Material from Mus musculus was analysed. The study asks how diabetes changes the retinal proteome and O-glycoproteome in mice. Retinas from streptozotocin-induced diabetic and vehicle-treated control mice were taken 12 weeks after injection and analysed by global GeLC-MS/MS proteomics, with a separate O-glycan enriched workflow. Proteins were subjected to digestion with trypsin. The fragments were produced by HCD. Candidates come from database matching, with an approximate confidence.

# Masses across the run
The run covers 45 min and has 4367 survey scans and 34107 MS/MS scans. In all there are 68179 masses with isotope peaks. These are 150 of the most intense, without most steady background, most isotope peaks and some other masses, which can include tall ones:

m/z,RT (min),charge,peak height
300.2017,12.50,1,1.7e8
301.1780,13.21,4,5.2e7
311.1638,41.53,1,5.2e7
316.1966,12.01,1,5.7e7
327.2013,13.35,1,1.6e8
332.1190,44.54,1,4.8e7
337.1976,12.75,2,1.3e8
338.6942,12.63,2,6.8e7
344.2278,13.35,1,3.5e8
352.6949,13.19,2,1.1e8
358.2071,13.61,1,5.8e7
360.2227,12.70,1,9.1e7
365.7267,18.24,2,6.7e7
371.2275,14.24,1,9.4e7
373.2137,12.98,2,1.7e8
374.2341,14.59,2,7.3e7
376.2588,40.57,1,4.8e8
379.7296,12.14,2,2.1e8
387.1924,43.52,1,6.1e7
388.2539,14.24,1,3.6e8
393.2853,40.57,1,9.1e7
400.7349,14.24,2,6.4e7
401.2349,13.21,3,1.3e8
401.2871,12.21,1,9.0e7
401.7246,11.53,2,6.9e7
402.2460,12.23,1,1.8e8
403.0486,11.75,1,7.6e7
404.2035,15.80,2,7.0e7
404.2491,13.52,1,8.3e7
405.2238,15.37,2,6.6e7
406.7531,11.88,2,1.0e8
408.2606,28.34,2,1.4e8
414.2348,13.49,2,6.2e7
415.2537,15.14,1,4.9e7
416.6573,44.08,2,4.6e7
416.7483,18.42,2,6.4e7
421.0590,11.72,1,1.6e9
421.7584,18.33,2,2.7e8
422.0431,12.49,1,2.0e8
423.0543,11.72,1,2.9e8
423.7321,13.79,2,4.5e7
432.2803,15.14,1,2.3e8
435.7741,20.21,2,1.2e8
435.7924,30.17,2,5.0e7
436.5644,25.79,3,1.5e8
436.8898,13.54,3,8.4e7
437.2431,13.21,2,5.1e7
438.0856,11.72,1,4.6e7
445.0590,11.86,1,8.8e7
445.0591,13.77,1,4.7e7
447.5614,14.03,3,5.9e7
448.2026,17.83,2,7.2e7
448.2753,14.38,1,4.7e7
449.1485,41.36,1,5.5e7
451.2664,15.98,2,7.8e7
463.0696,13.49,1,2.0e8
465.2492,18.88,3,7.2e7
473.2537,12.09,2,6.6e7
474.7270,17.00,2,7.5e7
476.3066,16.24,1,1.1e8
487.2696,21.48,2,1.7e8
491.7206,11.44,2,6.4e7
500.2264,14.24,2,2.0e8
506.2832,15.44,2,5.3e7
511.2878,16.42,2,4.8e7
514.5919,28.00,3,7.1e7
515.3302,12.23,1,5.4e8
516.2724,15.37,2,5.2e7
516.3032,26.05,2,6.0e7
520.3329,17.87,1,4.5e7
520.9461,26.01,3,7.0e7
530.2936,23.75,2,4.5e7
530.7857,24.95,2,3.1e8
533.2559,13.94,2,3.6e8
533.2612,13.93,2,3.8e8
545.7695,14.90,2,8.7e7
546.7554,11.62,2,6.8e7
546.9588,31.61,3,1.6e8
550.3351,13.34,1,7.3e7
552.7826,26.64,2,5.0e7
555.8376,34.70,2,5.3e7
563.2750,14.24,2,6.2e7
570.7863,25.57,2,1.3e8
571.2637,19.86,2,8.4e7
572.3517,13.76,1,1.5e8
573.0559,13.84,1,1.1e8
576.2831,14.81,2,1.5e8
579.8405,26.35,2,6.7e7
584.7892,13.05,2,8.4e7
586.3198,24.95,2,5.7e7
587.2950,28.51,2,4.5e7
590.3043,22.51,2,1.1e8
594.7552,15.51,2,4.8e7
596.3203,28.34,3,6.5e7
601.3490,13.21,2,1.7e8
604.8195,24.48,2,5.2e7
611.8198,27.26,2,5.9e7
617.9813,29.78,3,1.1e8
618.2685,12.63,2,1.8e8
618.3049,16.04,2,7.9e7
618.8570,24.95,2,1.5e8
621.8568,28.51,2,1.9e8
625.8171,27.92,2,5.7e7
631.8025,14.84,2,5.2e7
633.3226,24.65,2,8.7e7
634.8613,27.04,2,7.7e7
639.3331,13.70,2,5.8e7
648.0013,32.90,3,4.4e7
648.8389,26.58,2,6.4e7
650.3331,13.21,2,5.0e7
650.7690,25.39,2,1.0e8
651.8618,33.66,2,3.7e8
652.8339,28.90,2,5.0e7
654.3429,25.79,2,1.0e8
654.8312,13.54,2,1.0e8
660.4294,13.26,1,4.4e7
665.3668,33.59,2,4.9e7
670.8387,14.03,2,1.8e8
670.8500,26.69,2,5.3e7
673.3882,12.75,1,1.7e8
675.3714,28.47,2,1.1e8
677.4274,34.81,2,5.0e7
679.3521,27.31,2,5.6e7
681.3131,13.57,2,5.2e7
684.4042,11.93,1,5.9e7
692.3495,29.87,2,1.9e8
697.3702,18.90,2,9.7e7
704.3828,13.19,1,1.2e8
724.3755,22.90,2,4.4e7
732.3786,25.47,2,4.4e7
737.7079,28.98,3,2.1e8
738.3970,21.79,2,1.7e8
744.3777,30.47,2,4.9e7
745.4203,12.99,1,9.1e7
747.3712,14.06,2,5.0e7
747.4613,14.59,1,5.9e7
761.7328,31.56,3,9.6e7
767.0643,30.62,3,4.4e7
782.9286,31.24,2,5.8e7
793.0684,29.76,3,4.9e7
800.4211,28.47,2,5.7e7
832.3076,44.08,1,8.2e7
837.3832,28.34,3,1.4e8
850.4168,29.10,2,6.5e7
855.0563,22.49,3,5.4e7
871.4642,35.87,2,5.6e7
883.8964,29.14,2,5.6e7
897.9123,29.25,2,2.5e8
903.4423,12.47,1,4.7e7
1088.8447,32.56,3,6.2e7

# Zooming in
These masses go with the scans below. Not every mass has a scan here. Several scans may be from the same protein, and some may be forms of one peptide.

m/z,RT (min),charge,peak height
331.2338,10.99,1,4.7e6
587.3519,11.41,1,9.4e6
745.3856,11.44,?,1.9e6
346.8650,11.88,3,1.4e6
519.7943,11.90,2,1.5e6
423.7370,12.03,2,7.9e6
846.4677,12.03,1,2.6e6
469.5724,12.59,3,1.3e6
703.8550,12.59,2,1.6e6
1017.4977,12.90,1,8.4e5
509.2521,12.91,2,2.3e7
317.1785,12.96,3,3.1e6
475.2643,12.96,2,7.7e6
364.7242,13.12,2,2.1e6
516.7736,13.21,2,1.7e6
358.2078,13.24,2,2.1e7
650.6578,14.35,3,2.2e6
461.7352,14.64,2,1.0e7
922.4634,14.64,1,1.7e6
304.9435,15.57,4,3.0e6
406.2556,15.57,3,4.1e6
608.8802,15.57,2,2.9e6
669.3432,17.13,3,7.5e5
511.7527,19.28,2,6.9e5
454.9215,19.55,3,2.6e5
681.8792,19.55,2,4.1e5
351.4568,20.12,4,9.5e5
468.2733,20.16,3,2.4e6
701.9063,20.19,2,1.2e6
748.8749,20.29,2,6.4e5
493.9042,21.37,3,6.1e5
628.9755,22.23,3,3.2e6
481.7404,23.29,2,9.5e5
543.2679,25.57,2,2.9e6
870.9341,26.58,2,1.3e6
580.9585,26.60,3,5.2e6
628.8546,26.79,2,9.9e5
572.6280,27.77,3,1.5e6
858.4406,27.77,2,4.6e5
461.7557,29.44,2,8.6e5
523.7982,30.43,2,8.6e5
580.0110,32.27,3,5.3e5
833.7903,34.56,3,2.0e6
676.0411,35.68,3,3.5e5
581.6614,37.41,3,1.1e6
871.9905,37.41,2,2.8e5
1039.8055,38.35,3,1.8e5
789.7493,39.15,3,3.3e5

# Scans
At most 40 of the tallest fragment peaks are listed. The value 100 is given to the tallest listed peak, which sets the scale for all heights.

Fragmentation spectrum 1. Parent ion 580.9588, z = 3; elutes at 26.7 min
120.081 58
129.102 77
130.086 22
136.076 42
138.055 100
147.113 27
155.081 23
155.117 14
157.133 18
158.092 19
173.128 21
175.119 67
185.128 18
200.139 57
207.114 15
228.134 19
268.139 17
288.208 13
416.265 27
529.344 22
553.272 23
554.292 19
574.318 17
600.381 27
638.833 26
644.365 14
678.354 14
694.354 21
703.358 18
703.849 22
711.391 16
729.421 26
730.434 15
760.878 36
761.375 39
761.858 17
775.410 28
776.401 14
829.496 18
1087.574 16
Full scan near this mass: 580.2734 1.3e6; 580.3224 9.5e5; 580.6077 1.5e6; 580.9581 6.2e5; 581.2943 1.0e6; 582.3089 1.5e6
Fragment matches: 147.113 (y1+ +K), 554.292 (y4+ +PYF), 268.139 (b2+ +[Gln->pyro-Glu]-QR), 694.354 (b6+), 129.102 (y1-H2O+), 130.086 (y1-NH3+), 120.081 (imm F), 136.076 (imm Y)
Plausible peptides: {"[Gln->pyro-Glu]-QRPSEIKDYSPYFK": 0.90}
From: Keratin, type I cytoskeletal 16 (KRT16, P08779, Homo sapiens) (or a close relative), a common contaminant

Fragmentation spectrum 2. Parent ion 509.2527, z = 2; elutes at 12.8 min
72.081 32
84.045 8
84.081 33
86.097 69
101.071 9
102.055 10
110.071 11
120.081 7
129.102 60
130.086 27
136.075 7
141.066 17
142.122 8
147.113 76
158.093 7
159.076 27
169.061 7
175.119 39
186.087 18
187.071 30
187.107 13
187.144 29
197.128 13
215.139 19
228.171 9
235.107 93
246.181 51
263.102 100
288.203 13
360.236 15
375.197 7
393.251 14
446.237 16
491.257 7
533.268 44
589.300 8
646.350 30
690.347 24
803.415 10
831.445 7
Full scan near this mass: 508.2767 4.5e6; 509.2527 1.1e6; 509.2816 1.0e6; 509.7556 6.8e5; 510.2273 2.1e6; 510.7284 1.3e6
Fragment matches: 175.119 (y1+ +R), 375.197 (y3+ +AE), 446.237 (y4+ +A), 533.268 (y5+ +S), 646.350 (y6+ +L), 831.445 (y8+ +GQ), 187.071 (b2+ +GE), 158.093 (y1-NH3+), 169.061 (b2-H2O+), 159.076 (a2+), 84.045 (imm E-H2O), 86.097 (imm L/I), 101.071 (imm Q), 102.055 (imm E)
Plausible peptides: {"GEGQLSAAER": 0.99}
From: Elongation factor 2 (Eef2, P58252)

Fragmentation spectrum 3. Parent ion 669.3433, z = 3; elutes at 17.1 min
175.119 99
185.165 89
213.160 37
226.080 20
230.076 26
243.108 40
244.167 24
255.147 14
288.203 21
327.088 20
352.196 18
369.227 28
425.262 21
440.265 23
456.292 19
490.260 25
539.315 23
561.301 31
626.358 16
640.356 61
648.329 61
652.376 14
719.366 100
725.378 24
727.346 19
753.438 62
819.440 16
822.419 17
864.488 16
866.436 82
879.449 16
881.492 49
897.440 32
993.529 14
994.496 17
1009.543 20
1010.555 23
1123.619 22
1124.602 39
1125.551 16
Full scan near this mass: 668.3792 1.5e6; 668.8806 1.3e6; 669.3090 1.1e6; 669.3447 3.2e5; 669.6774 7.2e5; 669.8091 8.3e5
Fragment matches: 175.119 (y1+ +R), 369.227 (y3+ +PP), 440.265 (y4+ +A), 725.378 (y7+ +GPM), 822.419 (y8+ +P), 879.449 (y9+ +G), 897.440 (y18++), 213.160 (b2+ +IV), 255.147 (y2-NH3+), 352.196 (y3-NH3+), 185.165 (a2+)
Plausible peptides: {"IVAERPGTN[Deamidated]STGPGPMAPPR": 0.80}
From: Transcription intermediary factor 1-beta (Trim28, Q62318), if the peptide is right

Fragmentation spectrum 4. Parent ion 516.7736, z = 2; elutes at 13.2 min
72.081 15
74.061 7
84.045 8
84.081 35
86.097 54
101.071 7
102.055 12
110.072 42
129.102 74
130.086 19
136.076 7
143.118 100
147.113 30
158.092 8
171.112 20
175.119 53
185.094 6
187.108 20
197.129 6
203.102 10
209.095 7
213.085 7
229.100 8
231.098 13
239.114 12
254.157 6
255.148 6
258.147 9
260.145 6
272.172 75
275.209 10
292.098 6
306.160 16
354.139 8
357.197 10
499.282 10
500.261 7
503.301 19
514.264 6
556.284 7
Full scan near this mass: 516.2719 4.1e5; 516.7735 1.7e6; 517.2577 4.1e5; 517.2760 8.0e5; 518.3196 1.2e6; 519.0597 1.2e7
Fragment matches: 147.113 (y1+ +K), 275.209 (y2+ +K), 503.301 (y4+ +PM), 171.112 (b2+ +GI), 129.102 (y1-H2O+), 130.086 (y1-NH3+), 143.118 (a2+), 357.197 (int PMK), 74.061 (imm T), 84.045 (imm E-H2O), 84.081 (imm K-NH3), 86.097 (imm L/I), 102.055 (imm E)
Plausible peptides: {"GITEEPMKK": 0.99}
From: Apoptotic chromatin condensation inducer in the nucleus (Acin1, Q9JIX8)

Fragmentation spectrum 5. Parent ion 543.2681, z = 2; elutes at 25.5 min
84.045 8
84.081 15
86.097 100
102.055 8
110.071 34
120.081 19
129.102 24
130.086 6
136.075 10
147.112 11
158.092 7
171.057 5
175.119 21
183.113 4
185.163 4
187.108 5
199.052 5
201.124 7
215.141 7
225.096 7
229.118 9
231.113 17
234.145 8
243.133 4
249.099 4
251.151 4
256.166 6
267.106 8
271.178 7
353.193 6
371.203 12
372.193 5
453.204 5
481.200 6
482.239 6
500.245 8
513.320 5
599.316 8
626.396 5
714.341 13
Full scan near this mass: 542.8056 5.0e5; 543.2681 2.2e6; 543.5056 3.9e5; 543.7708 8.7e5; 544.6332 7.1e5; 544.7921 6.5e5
Fragment matches: 147.112 (y1+ +K), 234.145 (y2+ +S), 371.203 (y3+ +H), 500.245 (y4+ +E), 599.316 (y5+ +V), 714.341 (y6+ +D), 372.193 (b3+ +[Gln->pyro-Glu]-QFL), 129.102 (y1-H2O+), 130.086 (y1-NH3+), 353.193 (y3-H2O+), 482.239 (y4-H2O+), 84.045 (a1+), 231.113 (a2+), 201.124 (int LD-CO), 225.096 (int HS), 229.118 (int LD), 249.099 (int EH-H2O), 267.106 (int EH), 481.200 (int DVEH), 84.081 (imm K-NH3), 86.097 (imm L/I), 102.055 (imm E), 110.071 (imm H), 120.081 (imm F)
Plausible peptides: {"[Gln->pyro-Glu]-QFLDVEHSK": 0.99}
From: Fatty acid synthase (Fasn, P19096)

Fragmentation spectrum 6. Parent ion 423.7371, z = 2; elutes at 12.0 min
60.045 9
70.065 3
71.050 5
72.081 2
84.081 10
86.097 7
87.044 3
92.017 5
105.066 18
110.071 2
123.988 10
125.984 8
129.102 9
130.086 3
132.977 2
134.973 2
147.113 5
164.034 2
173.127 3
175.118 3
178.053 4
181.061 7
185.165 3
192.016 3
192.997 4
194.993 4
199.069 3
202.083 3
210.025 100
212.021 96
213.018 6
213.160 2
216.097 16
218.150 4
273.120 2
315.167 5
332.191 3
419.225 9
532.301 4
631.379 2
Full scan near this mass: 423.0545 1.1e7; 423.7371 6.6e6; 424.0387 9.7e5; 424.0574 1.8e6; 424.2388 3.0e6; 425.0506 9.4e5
Fragment matches: 147.113 (y1+ +K), 218.150 (y2+ +A), 332.191 (y3+ +N), 419.225 (y4+ +S), 631.379 (y6+ +VI), 216.097 (b2+ +SQ), 315.167 (b3+ +V), 129.102 (y1-H2O+), 130.086 (y1-NH3+), 199.069 (b2-NH3+), 60.045 (a1+), 72.081 (imm V), 84.081 (imm K-NH3), 86.097 (imm L/I)
Plausible peptides: {"SQVISNAK": 0.99}
From: Heat shock 70 kDa protein 4 (Hspa4, Q61316)

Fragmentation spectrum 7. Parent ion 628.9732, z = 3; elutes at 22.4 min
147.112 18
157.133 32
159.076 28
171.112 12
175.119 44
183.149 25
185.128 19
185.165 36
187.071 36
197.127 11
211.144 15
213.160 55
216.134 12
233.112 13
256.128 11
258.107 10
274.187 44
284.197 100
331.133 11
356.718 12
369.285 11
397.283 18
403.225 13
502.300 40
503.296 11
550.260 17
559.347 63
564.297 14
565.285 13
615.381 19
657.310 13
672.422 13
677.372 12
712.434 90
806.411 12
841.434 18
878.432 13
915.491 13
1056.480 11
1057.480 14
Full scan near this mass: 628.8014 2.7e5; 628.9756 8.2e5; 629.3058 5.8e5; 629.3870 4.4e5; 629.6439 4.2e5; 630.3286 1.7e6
Fragment matches: no ion series assigned
Plausible peptides: none found

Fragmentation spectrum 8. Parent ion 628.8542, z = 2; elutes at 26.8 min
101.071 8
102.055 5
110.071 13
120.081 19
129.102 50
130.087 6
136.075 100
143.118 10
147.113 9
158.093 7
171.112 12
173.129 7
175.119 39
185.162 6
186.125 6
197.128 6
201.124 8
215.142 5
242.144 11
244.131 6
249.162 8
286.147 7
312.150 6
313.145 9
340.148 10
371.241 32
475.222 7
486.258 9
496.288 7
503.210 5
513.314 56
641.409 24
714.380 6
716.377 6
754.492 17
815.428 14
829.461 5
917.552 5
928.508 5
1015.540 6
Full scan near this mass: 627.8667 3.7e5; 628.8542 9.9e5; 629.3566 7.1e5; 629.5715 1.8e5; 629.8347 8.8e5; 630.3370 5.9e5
Fragment matches: 175.119 (y1+ +R), 513.314 (y4+ +PIQ), 641.409 (y5+ +K), 754.492 (y6+ +L), 917.552 (y7+ +Y), 340.148 (b3+ +[Glu->pyro-Glu]-EDL), 503.210 (b4+ +Y), 158.093 (y1-NH3+), 286.147 (y2-NH3+), 496.288 (y4-NH3+), 475.222 (a4+), 101.071 (imm Q), 102.055 (imm E), 136.075 (imm Y)
Plausible peptides: {"[Glu->pyro-Glu]-EDLYLKPIQR": 0.75}
From: Elongation factor 2 (Eef2, P58252), if the peptide is right

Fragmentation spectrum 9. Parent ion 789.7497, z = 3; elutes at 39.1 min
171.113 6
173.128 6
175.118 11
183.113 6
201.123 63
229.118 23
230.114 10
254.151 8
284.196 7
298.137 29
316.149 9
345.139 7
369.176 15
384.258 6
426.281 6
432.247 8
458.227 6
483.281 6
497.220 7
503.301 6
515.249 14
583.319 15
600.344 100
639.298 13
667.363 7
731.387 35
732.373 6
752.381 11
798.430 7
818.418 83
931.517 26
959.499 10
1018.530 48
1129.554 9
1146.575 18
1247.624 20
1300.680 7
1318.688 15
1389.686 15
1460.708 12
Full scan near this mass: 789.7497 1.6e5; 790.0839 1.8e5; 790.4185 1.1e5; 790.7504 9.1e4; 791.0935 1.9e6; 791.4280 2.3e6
Fragment matches: 959.499 (y11+), 639.298 (b6+), 752.381 (b7+ +I), 201.123 (y2-NH3+)
Plausible peptides: {"PEDPTVIAETELLGAAASIEAAAK": 0.45}
From: Talin-2 (Tln2, Q71LX4), if the peptide is right

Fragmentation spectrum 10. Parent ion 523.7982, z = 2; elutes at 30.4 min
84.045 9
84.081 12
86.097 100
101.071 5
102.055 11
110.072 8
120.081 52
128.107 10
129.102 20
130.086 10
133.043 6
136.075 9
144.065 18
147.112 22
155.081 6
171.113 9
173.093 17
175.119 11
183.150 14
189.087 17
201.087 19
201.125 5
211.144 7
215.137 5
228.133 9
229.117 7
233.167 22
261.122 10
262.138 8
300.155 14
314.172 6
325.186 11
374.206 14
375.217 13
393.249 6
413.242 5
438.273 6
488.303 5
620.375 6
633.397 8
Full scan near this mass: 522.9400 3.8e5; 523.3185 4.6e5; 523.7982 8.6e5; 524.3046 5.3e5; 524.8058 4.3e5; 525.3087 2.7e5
Fragment matches: 147.112 (y1+ +K), 393.249 (y3+ +FV), 620.375 (y5+ +NI), 129.102 (y1-H2O+), 130.086 (y1-NH3+), 189.087 (a2+), 325.186 (int PLN), 438.273 (int PLNI), 84.081 (imm K-NH3), 86.097 (imm L/I), 120.081 (imm F)
Plausible peptides: {"DTPLNIFVK": 0.90}
From: FRY like transcription coactivator (Fryl, F8VQ05)

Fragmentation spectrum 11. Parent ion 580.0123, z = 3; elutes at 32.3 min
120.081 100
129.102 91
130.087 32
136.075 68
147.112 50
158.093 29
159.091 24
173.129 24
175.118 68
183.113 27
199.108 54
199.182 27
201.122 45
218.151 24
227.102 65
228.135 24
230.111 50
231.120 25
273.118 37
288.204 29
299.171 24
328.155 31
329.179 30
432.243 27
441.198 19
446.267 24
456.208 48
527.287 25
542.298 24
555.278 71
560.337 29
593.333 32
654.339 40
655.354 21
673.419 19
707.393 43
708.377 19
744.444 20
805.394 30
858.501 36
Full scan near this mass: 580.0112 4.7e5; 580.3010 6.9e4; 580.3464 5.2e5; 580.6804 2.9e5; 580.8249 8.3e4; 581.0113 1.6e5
Fragment matches: 147.112 (y1+ +K), 218.151 (y2+ +A), 432.243 (y4+ +DV), 560.337 (y5+ +K), 673.419 (y6+ +I), 858.501 (y8+ +NA), 227.102 (b2+ +PE), 456.208 (b4+ +TQ), 555.278 (b5+ +V), 654.339 (b6+ +V), 129.102 (y1-H2O+), 130.087 (y1-NH3+), 201.122 (y2-NH3+), 199.108 (a2+), 299.171 (int INA), 329.179 (int TQV)
Plausible peptides: {"PETQVVLINAIKDVAK": 0.90}
From: Talin-2 (Tln2, Q71LX4)

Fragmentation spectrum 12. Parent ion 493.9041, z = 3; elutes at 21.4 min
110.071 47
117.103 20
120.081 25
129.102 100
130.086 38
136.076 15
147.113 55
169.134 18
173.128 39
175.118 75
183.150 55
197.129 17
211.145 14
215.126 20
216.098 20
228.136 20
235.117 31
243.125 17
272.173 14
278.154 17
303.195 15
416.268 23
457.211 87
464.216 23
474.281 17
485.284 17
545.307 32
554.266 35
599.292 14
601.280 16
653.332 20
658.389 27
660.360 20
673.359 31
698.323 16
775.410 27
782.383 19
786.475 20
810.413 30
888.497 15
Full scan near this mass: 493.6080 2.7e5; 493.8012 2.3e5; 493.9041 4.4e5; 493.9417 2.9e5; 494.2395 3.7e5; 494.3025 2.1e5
Fragment matches: 147.113 (y1+ +K), 278.154 (y2+ +M), 464.216 (y4+ +GE), 601.280 (y5+ +H), 698.323 (y6+ +P), 457.211 (b4+), 554.266 (b5+ +P), 653.332 (b6+ +V), 782.383 (b7+ +E), 129.102 (y1-H2O+), 130.086 (y1-NH3+), 197.129 (b2-CH4SO+), 110.071 (imm H)
Plausible peptides: {"M[Oxidation]IVD[Dehydrated]PVEPHGEMK": 0.80, "M[Oxidation]IVDPVE[Dehydrated]PHGEMK": 0.05}
These differ only in where the modification sits.
From: Transcription intermediary factor 1-beta (Trim28, Q62318)

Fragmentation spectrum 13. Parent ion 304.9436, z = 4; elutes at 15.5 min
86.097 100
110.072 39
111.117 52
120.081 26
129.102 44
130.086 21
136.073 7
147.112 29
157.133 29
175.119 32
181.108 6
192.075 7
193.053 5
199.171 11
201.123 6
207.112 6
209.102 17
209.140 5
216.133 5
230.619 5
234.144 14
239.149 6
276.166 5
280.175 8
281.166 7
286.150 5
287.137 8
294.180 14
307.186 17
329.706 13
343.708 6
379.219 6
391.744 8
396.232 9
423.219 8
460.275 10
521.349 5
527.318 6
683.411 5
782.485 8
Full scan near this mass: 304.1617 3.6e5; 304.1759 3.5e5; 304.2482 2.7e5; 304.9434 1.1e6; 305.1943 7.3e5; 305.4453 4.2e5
Fragment matches: 147.112 (y1+ +K), 234.144 (y2+ +S), 527.318 (y5+ +PPV), 683.411 (y6+ +R), 782.485 (y7+ +V), 391.744 (y7++), 460.275 (y8++ +H), 307.186 (y8+++), 129.102 (y1-H2O+), 130.086 (y1-NH3+), 216.133 (y2-H2O+), 181.108 (int AH-CO), 209.102 (int AH), 294.180 (int PPV), 86.097 (imm L/I), 110.072 (imm H)
Plausible peptides: {"LLAHVRPPVSK": 0.99}
From: ATP-dependent 6-phosphofructokinase, muscle type (Pfkm, P47857)

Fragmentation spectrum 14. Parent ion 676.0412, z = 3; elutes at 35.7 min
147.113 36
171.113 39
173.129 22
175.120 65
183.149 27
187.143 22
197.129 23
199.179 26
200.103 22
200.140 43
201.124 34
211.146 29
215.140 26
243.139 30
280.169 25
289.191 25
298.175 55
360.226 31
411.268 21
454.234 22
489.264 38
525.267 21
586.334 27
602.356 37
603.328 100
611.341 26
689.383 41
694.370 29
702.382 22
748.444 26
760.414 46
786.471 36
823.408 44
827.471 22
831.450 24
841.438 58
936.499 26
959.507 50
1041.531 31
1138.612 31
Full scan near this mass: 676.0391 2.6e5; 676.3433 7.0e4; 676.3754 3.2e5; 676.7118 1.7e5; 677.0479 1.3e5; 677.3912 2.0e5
Fragment matches: 147.113 (y1+ +K), 289.191 (y3+ +AA), 360.226 (y4+ +A), 489.264 (y5+ +E), 602.356 (y6+ +I), 689.383 (y7+ +S), 760.414 (y8+ +A), 831.450 (y9+ +A), 959.507 (y11+ +GA), 298.175 (b3+ +PTV), 411.268 (b4+ +I), 611.341 (b6+ +AE), 841.438 (b8+ +TE), 200.140 (y2-H2O+), 201.124 (y2-NH3+), 280.169 (b3-H2O+), 694.370 (b7-H2O+), 823.408 (b8-H2O+), 936.499 (b9-H2O+), 171.113 (a2+), 200.103 (int GAA)
Plausible peptides: {"PTVIAETELLGAAASIEAAAK": 0.99}
From: Talin-2 (Tln2, Q71LX4)

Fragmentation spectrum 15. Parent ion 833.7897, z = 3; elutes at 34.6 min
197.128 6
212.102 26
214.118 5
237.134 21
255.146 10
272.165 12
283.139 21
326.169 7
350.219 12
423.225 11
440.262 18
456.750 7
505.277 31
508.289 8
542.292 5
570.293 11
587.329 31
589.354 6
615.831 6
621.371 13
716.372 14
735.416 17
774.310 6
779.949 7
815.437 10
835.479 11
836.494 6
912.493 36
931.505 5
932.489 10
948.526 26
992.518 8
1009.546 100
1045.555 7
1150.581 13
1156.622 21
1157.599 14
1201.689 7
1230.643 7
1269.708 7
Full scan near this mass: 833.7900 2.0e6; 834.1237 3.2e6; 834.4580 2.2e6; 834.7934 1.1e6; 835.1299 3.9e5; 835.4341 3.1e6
Fragment matches: 440.262 (y4+), 587.329 (y5+ +F), 716.372 (y6+ +E), 815.437 (y7+ +V), 912.493 (y8+ +P), 456.750 (y8++), 1009.546 (y9+ +P), 505.277 (y9++), 1156.622 (y10+ +F), 1269.708 (y11+ +L), 237.134 (b2+ +VH), 350.219 (b3+ +L), 508.289 (b5+ +TG), 621.371 (b6+ +I), 735.416 (b7+ +N), 948.526 (b9+ +VN), 615.831 (b12++ +PNA), 255.146 (y2-NH3+), 992.518 (y9-NH3+), 931.505 (b9-NH3+), 197.128 (int PV), 212.102 (int NP), 214.118 (int NV), 283.139 (int PNA), 326.169 (int PVE), 423.225 (int PPVE), 570.293 (int PPVEF)
Plausible peptides: {"VHLTGINVNPNALFPPVEFPAPR": 0.99}
From: Fatty acid synthase (Fasn, P19096)

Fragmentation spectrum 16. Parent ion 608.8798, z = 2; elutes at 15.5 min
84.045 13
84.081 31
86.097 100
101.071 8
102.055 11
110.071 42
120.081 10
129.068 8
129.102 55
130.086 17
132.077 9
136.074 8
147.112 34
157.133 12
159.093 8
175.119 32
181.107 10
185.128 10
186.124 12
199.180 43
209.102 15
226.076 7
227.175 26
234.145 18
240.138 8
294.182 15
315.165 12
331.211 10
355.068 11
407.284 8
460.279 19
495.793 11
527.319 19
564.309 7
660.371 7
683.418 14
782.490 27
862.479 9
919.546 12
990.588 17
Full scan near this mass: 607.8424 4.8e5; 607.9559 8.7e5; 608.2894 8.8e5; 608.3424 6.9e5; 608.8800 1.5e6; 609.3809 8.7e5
Same neutral mass as scan 13, at another charge and at about the same time. Recurring here: scan 13's y1+, y2+, y5+, y6+, y7+ and y8++.
Fragment matches: 147.112 (y1+ +K), 234.145 (y2+ +S), 527.319 (y5+ +PPV), 683.418 (y6+ +R), 782.490 (y7+ +V), 919.546 (y8+ +H), 460.279 (y8++), 990.588 (y9+ +A), 495.793 (y9++), 227.175 (b2+ +LL), 129.102 (y1-H2O+), 130.086 (y1-NH3+), 199.180 (a2+), 157.133 (int LA-CO), 181.107 (int AH-CO), 185.128 (int LA), 209.102 (int AH), 294.182 (int PPV), 84.081 (imm K-NH3), 86.097 (imm L/I), 110.071 (imm H)
Plausible peptides: {"LLAHVRPPVSK": 0.99}
From: ATP-dependent 6-phosphofructokinase, muscle type (Pfkm, P47857)

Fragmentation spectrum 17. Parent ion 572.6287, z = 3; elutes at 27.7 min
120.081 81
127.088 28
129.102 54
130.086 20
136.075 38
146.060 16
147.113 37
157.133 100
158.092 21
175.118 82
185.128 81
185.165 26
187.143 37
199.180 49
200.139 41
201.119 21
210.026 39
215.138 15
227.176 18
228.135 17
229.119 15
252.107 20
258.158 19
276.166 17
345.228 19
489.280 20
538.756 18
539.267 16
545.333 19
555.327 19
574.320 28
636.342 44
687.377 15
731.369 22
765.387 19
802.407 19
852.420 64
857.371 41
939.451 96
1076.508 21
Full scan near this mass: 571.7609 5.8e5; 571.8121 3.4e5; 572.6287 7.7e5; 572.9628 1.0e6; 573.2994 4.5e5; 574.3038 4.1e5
Fragment matches: 175.118 (y1+ +R), 276.166 (y2+ +T), 489.280 (y4+ +NV), 636.342 (y5+ +F), 765.387 (y6+ +E), 852.420 (y7+ +S), 939.451 (y8+ +S), 1076.508 (y9+ +H), 538.756 (y9++), 185.128 (b2+ +LA), 158.092 (y1-NH3+), 258.158 (y2-H2O+), 157.133 (a2+), 199.180 (int LL-CO), 227.176 (int LL), 229.119 (int LD), 252.107 (int NH), 120.081 (imm F)
Plausible peptides: {"LALLDNHSSEFNVTR": 0.99}
From: Lon protease homolog, mitochondrial (Lonp1, Q8CGK3)

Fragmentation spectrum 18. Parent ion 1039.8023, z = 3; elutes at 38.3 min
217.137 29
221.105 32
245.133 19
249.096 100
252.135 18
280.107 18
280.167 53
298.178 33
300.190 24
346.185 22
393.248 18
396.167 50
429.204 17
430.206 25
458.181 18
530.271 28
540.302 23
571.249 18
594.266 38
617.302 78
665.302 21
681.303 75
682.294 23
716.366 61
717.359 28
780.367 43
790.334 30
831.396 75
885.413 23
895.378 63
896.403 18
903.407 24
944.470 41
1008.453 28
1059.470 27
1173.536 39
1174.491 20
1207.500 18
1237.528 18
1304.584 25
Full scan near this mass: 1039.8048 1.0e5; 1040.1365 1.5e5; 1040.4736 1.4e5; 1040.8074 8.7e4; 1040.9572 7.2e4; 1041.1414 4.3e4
Fragment matches: 594.266 (y5+), 681.303 (y6+ +S), 780.367 (y7+ +V), 895.378 (y8+ +D), 1237.528 (y11+ +NDI), 1059.470 (y18++), 245.133 (b2+ +LM), 790.334 (b8+), 903.407 (b9+ +L), 530.271 (y5-CH4SO+), 617.302 (y6-CH4SO+), 716.366 (y7-CH4SO+), 831.396 (y8-CH4SO+), 1304.584 (y12-CH4SO+), 571.249 (b6-NH3+), 885.413 (b9-H2O+), 217.137 (a2+), 280.167 (int PLS-H2O), 298.178 (int PLS), 540.302 (int PLSIE)
Plausible peptides: {"LMSANASDLPLSIEC[Carbamidomethyl]FMNDIDVSGTM[Oxidation]NR": 0.90}
From: Heat shock 70 kDa protein 4 (Hspa4, Q61316)

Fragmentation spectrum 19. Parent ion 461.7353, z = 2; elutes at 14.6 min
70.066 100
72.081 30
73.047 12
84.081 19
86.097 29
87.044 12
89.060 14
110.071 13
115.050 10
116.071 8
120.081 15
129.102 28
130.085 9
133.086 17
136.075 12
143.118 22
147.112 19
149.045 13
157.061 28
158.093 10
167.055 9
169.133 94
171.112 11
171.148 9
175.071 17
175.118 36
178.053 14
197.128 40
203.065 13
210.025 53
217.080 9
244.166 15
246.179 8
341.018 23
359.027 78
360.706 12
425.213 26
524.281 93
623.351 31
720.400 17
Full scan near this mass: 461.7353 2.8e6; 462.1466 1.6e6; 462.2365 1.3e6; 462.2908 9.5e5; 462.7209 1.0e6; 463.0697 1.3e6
Fragment matches: 175.118 (y1+ +R), 425.213 (y3+ +SY), 524.281 (y4+ +V), 623.351 (y5+ +V), 720.400 (y6+ +P), 360.706 (y6++), 203.065 (b2+ +SD), 158.093 (y1-NH3+), 175.071 (a2+), 70.066 (imm P), 72.081 (imm V), 136.075 (imm Y)
Plausible peptides: {"SDPVVSYR": 0.99}
From: Elongation factor 2 (Eef2, P58252)

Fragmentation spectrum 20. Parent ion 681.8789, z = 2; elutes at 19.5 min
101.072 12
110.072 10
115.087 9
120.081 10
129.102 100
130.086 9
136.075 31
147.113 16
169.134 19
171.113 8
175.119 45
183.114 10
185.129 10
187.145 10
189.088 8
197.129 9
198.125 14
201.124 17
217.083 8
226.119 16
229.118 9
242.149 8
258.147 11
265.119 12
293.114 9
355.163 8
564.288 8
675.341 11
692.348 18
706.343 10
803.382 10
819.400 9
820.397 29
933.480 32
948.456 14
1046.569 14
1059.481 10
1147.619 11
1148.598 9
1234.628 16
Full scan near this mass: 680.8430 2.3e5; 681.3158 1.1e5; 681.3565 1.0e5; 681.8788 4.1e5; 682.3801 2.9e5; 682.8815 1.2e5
Fragment matches: 175.119 (y1+ +R), 564.288 (y4+ +QFN), 692.348 (y5+ +Q), 820.397 (y6+ +Q), 933.480 (y7+ +L), 1046.569 (y8+ +I), 1147.619 (y9+ +T), 803.382 (y6-NH3+), 198.125 (b2-H2O+), 101.072 (imm Q), 120.081 (imm F)
Plausible peptides: {"KSTILQQQFNR": 0.99}
From: a variant or close relative of Talin-2 (Tln2, Q71LX4)

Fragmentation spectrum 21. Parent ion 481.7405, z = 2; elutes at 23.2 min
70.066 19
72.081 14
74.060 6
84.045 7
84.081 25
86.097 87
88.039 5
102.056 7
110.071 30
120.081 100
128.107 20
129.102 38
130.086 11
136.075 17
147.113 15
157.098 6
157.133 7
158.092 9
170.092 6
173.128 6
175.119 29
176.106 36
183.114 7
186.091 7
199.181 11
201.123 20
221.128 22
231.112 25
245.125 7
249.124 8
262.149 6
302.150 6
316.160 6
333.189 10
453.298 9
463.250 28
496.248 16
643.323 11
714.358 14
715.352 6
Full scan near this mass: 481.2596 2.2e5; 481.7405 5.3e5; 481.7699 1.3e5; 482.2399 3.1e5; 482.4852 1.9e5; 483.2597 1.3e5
Fragment matches: 175.119 (y1+ +R), 262.149 (y2+ +S), 333.189 (y3+ +A), 496.248 (y4+ +Y), 643.323 (y5+ +F), 714.358 (y6+ +A), 249.124 (b2+ +FT), 158.092 (y1-NH3+), 245.125 (y2-NH3+), 316.160 (y3-NH3+), 231.112 (b2-H2O+), 302.150 (b3-H2O+), 221.128 (a2+), 74.060 (imm T), 120.081 (imm F), 136.075 (imm Y)
Plausible peptides: {"FTAFYASR": 0.99}
From: Cullin-1 (Cul1, Q9WTX6)

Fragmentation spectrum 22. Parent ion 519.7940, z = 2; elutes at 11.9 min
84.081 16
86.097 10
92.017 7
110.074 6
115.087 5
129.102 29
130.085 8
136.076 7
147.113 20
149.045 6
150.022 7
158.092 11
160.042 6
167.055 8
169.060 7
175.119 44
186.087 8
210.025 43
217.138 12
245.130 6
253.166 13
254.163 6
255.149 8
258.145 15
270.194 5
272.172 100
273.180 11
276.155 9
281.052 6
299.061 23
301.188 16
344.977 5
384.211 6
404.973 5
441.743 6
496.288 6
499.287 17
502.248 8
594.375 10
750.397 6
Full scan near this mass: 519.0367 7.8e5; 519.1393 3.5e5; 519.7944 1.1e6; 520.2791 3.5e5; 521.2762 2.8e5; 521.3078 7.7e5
Fragment matches: 175.119 (y1+ +R), 272.172 (y2+ +P), 270.194 (b2+ +LR), 496.288 (b4+ +PE), 384.211 (b6++ +RD), 158.092 (y1-NH3+), 254.163 (y2-H2O+), 253.166 (b2-NH3+), 750.397 (b6-NH3+), 86.097 (imm L/I)
Plausible peptides: {"LRPERDPR": 0.98}
From: Transcription intermediary factor 1-beta (Trim28, Q62318)

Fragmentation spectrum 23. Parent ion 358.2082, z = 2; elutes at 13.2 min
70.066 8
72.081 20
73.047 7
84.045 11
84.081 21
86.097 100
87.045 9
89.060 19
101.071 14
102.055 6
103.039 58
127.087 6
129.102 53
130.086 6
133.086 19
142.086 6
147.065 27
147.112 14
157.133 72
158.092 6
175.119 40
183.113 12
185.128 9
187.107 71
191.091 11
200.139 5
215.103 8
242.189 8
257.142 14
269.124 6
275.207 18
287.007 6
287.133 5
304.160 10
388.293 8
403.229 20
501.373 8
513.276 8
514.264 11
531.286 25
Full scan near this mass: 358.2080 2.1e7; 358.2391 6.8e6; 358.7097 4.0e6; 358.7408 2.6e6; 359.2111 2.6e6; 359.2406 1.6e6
Fragment matches: no ion series assigned
Plausible peptides: unknown

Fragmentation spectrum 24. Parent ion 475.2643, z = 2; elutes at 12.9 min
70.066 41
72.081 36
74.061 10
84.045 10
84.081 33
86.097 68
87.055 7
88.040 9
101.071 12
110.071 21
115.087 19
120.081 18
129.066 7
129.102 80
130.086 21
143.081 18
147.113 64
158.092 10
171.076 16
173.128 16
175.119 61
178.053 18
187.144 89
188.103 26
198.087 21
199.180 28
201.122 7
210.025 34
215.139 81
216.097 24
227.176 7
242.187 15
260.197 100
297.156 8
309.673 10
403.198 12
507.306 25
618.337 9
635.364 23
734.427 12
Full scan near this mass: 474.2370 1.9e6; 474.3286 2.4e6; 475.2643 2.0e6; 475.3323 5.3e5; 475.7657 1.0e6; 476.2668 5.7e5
Fragment matches: 175.119 (y1+ +R), 507.306 (y4+ +GFK), 635.364 (y5+ +Q), 734.427 (y6+ +V), 216.097 (b2+ +NT), 158.092 (y1-NH3+), 618.337 (y5-NH3+), 309.673 (y5-NH3++), 198.087 (b2-H2O+), 297.156 (b3-H2O+), 87.055 (a1+), 188.103 (a2+), 72.081 (imm V), 74.061 (imm T), 84.045 (imm Q-NH3), 84.081 (imm K-NH3), 101.071 (imm Q), 120.081 (imm F)
Plausible peptides: {"NTVQGFKR": 0.99}
From: Heat shock 70 kDa protein 4 (Hspa4, Q61316)

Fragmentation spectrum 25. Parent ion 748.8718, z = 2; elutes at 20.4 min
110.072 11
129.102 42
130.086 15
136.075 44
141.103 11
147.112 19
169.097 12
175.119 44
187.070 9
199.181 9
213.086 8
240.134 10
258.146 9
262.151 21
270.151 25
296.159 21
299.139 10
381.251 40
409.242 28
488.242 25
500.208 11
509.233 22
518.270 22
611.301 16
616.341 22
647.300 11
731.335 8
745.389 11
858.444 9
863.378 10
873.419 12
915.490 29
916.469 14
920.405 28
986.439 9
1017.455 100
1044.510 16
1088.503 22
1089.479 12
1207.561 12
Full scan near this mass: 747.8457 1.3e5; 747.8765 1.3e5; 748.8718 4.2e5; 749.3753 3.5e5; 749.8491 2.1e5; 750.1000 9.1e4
Fragment matches: 175.119 (y1+ +R), 518.270 (y4+ +SQQ), 647.300 (y5+ +E), 863.378 (y7+ +DT), 920.405 (y8+ +G), 1017.455 (y9+ +P), 509.233 (y9++), 1088.503 (y10+ +A), 296.159 (b3+ +[Gln->pyro-Glu]-QAL), 409.242 (b4+ +I), 731.335 (y6-NH3+), 616.341 (b7-H2O+), 381.251 (a4+), 141.103 (int AP-CO), 169.097 (int AP)
Plausible peptides: {"[Gln->pyro-Glu]-QALIAPGDTESQQR": 0.99}
From: Talin-2 (Tln2, Q71LX4)

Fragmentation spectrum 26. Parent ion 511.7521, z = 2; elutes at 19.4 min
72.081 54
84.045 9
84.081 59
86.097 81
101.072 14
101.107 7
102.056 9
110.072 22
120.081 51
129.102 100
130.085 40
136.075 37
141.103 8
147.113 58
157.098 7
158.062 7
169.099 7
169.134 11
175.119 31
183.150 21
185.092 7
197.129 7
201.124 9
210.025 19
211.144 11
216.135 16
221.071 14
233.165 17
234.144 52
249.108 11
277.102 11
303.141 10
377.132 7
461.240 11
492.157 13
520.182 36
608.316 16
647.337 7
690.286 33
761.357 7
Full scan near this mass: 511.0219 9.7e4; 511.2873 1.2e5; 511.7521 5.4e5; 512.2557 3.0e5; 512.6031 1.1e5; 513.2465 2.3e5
Fragment matches: 147.113 (y1+ +K), 234.144 (y2+ +S), 520.182 (b4+), 690.286 (b6+ +IG), 129.102 (y1-H2O+), 130.085 (y1-NH3+), 216.135 (y2-H2O+), 277.102 (b2-H2O+), 157.098 (int GV), 72.081 (imm V), 84.045 (imm Q-NH3), 84.081 (imm K-NH3), 86.097 (imm L/I), 101.072 (imm Q), 101.107 (imm K), 120.081 (imm F)
Plausible peptides: {"M[Oxidation]FQD[Dehydrated]IGVSK": 0.75}
From: Cullin-1 (Cul1, Q9WTX6), if the peptide is right

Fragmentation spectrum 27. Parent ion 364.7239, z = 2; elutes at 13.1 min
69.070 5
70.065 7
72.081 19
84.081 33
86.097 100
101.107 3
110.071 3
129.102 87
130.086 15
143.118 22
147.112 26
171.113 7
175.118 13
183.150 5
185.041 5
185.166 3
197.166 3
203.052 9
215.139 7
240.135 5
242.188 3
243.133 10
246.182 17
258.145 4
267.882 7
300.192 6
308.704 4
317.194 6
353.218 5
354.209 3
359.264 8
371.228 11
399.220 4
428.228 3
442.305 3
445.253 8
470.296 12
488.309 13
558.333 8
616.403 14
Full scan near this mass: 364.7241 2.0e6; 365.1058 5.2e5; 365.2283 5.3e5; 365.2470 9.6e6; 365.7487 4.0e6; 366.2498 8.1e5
Fragment matches: no ion series assigned
Plausible peptides: not identified

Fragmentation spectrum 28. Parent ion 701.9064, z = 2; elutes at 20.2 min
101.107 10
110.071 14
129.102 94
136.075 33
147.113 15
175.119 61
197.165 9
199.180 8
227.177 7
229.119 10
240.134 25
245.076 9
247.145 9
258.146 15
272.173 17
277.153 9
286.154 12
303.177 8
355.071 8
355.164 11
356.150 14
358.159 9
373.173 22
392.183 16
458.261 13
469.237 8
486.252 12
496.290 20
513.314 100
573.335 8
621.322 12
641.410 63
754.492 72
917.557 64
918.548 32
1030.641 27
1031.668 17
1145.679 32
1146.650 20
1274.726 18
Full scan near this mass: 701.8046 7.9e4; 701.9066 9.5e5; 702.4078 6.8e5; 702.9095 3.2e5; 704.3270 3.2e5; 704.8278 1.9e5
Fragment matches: 175.119 (y1+ +R), 303.177 (y2+ +Q), 513.314 (y4+ +PI), 641.410 (y5+ +K), 754.492 (y6+ +L), 917.557 (y7+ +Y), 1030.641 (y8+ +L), 1145.679 (y9+ +D), 573.335 (y9++), 258.146 (b2+ +KE), 373.173 (b3+ +D), 486.252 (b4+ +L), 286.154 (y2-NH3+), 496.290 (y4-NH3+), 240.134 (b2-H2O+), 355.164 (b3-H2O+), 356.150 (b3-NH3+), 101.107 (a1+), 458.261 (a4+), 229.119 (int DL), 245.076 (int ED), 277.153 (int LY), 358.159 (int EDL), 392.183 (int DLY), 136.075 (imm Y)
Plausible peptides: {"KEDLYLKPIQR": 0.99}
From: Elongation factor 2 (Eef2, P58252)

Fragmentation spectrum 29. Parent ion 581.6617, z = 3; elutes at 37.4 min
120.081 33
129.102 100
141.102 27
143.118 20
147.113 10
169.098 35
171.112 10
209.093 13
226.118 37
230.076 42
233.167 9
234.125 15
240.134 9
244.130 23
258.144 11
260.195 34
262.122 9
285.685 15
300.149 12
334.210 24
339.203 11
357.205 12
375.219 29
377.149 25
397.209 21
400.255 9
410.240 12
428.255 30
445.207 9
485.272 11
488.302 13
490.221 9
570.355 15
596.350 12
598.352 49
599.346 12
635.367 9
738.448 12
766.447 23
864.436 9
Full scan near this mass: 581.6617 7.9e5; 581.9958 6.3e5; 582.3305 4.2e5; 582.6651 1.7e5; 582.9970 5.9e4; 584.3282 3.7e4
Fragment matches: 260.195 (y2+ +KL), 375.219 (y3+ +D), 488.302 (y4+ +L), 635.367 (y5+ +F), 864.436 (y7+ +DN), 171.112 (b2+ +GL), 428.255 (b4+ +KE), 485.272 (b5+ +G), 598.352 (b6+ +I), 766.447 (b8+ +PA), 357.205 (y3-H2O+), 141.102 (b3-H2O++), 410.240 (b4-H2O+), 339.203 (b7-H2O++), 143.118 (a2+), 400.255 (a4+), 570.355 (a6+), 738.448 (a8+), 397.209 (int EGIP), 120.081 (imm F)
Plausible peptides: {"GLKEGIPALDNFLDKL": 0.99}
From: Elongation factor 2 (Eef2, P58252)

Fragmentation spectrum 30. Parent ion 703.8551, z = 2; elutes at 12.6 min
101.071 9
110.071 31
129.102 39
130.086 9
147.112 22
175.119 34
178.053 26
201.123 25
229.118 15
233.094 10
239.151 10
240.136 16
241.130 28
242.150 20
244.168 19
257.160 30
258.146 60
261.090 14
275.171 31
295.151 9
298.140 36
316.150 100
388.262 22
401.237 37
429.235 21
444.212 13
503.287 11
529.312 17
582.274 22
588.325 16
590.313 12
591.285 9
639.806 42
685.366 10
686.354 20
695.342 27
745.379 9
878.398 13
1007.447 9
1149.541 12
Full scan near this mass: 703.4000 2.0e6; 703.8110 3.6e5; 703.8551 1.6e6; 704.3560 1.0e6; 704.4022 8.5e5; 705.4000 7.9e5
Fragment matches: 147.112 (y1+ +K), 244.168 (y2+ +P), 529.312 (y4+ +ER), 745.379 (y6+ +SE), 1149.541 (y9+ +FQE), 878.398 (b7+), 1007.447 (b8+ +E), 582.274 (b9++ +R), 129.102 (y1-H2O+), 130.086 (y1-NH3+), 241.130 (b2-NH3+), 695.342 (prec-NH3++), 101.071 (imm Q)
Plausible peptides: {"TRFQESEERPK": 0.99}
From: Heat shock 70 kDa protein 4 (Hspa4, Q61316)

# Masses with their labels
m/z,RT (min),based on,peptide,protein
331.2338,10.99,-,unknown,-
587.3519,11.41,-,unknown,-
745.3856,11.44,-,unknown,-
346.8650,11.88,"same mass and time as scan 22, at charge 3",LRPERDPR,Trim28
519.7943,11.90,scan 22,LRPERDPR,Trim28
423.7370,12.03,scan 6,SQVISNAK,Hspa4
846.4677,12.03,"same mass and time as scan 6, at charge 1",SQVISNAK,Hspa4
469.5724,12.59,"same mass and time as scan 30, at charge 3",TRFQESEERPK,Hspa4
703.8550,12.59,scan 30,TRFQESEERPK,Hspa4
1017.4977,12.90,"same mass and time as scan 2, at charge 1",GEGQLSAAER,Eef2
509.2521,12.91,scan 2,GEGQLSAAER,Eef2
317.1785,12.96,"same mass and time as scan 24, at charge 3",NTVQGFKR,Hspa4
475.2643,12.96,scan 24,NTVQGFKR,Hspa4
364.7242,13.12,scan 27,unknown,-
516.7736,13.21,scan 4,GITEEPMKK,Acin1
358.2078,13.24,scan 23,unknown,-
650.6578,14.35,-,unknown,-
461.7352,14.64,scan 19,SDPVVSYR,Eef2
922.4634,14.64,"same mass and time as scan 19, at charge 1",SDPVVSYR,Eef2
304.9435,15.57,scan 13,LLAHVRPPVSK,Pfkm
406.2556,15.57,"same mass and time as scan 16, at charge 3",LLAHVRPPVSK,Pfkm
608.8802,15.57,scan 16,LLAHVRPPVSK,Pfkm
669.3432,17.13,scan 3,IVAERPGTN[Deamidated]STGPGPMAPPR (uncertain),"Trim28, if the peptide is right"
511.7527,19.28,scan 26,M[Oxidation]FQD[Dehydrated]IGVSK (uncertain),"Cul1, if the peptide is right"
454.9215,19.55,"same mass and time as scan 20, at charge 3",KSTILQQQFNR,a variant or close relative of Tln2
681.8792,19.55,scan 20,KSTILQQQFNR,a variant or close relative of Tln2
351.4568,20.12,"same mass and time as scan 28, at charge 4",KEDLYLKPIQR,Eef2
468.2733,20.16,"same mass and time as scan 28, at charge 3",KEDLYLKPIQR,Eef2
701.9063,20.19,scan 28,KEDLYLKPIQR,Eef2
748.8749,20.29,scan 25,[Gln->pyro-Glu]-QALIAPGDTESQQR,Tln2
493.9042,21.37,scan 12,M[Oxidation]IVD[Dehydrated]PVEPHGEMK (site uncertain),Trim28
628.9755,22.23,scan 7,unknown,-
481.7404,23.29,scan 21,FTAFYASR,Cul1
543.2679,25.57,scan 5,[Gln->pyro-Glu]-QFLDVEHSK,Fasn
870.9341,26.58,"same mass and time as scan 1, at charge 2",[Gln->pyro-Glu]-QRPSEIKDYSPYFK,"KRT16 of Homo sapiens (or a close relative), a contaminant"
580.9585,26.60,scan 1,[Gln->pyro-Glu]-QRPSEIKDYSPYFK,"KRT16 of Homo sapiens (or a close relative), a contaminant"
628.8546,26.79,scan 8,[Glu->pyro-Glu]-EDLYLKPIQR (uncertain),"Eef2, if the peptide is right"
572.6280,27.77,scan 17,LALLDNHSSEFNVTR,Lonp1
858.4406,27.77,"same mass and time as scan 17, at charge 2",LALLDNHSSEFNVTR,Lonp1
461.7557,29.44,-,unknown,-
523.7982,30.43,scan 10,DTPLNIFVK,Fryl
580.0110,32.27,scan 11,PETQVVLINAIKDVAK,Tln2
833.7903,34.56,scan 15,VHLTGINVNPNALFPPVEFPAPR,Fasn
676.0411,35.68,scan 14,PTVIAETELLGAAASIEAAAK,Tln2
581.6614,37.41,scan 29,GLKEGIPALDNFLDKL,Eef2
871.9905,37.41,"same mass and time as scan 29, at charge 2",GLKEGIPALDNFLDKL,Eef2
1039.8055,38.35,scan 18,LMSANASDLPLSIEC[Carbamidomethyl]FMNDIDVSGTM[Oxidation]NR,Hspa4
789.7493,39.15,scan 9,PEDPTVIAETELLGAAASIEAAAK (only a guess),"Tln2, if the peptide is right"

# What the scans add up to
- Scans 2, 19, 28 and 29: 4 peptides of Elongation factor 2 (Eef2, P58252). These scans cover residues 240-249, 439-449, 573-580 and 843-858 of its 858 residues. Scan 8 may belong here too.
- Scans 5 and 15: 2 peptides of Fatty acid synthase (Fasn, P19096). These scans cover residues 803-825 and 2367-2375 of its 2504 residues.
- Scans 6, 18, 24 and 30: 4 peptides of Heat shock 70 kDa protein 4 (Hspa4, Q61316). These scans cover residues 54-69, 276-303 and 688-698 of its 841 residues.
- Scans 11, 14, 20 and 25: 4 peptides of Talin-2 (Tln2, Q71LX4) or of its close relatives. Scan 9 may belong here too.
- Scans 12 and 22: 2 peptides of Transcription intermediary factor 1-beta (Trim28, Q62318). These scans cover residues 73-80 and 379-391 of its 834 residues. Scan 3 may belong here too.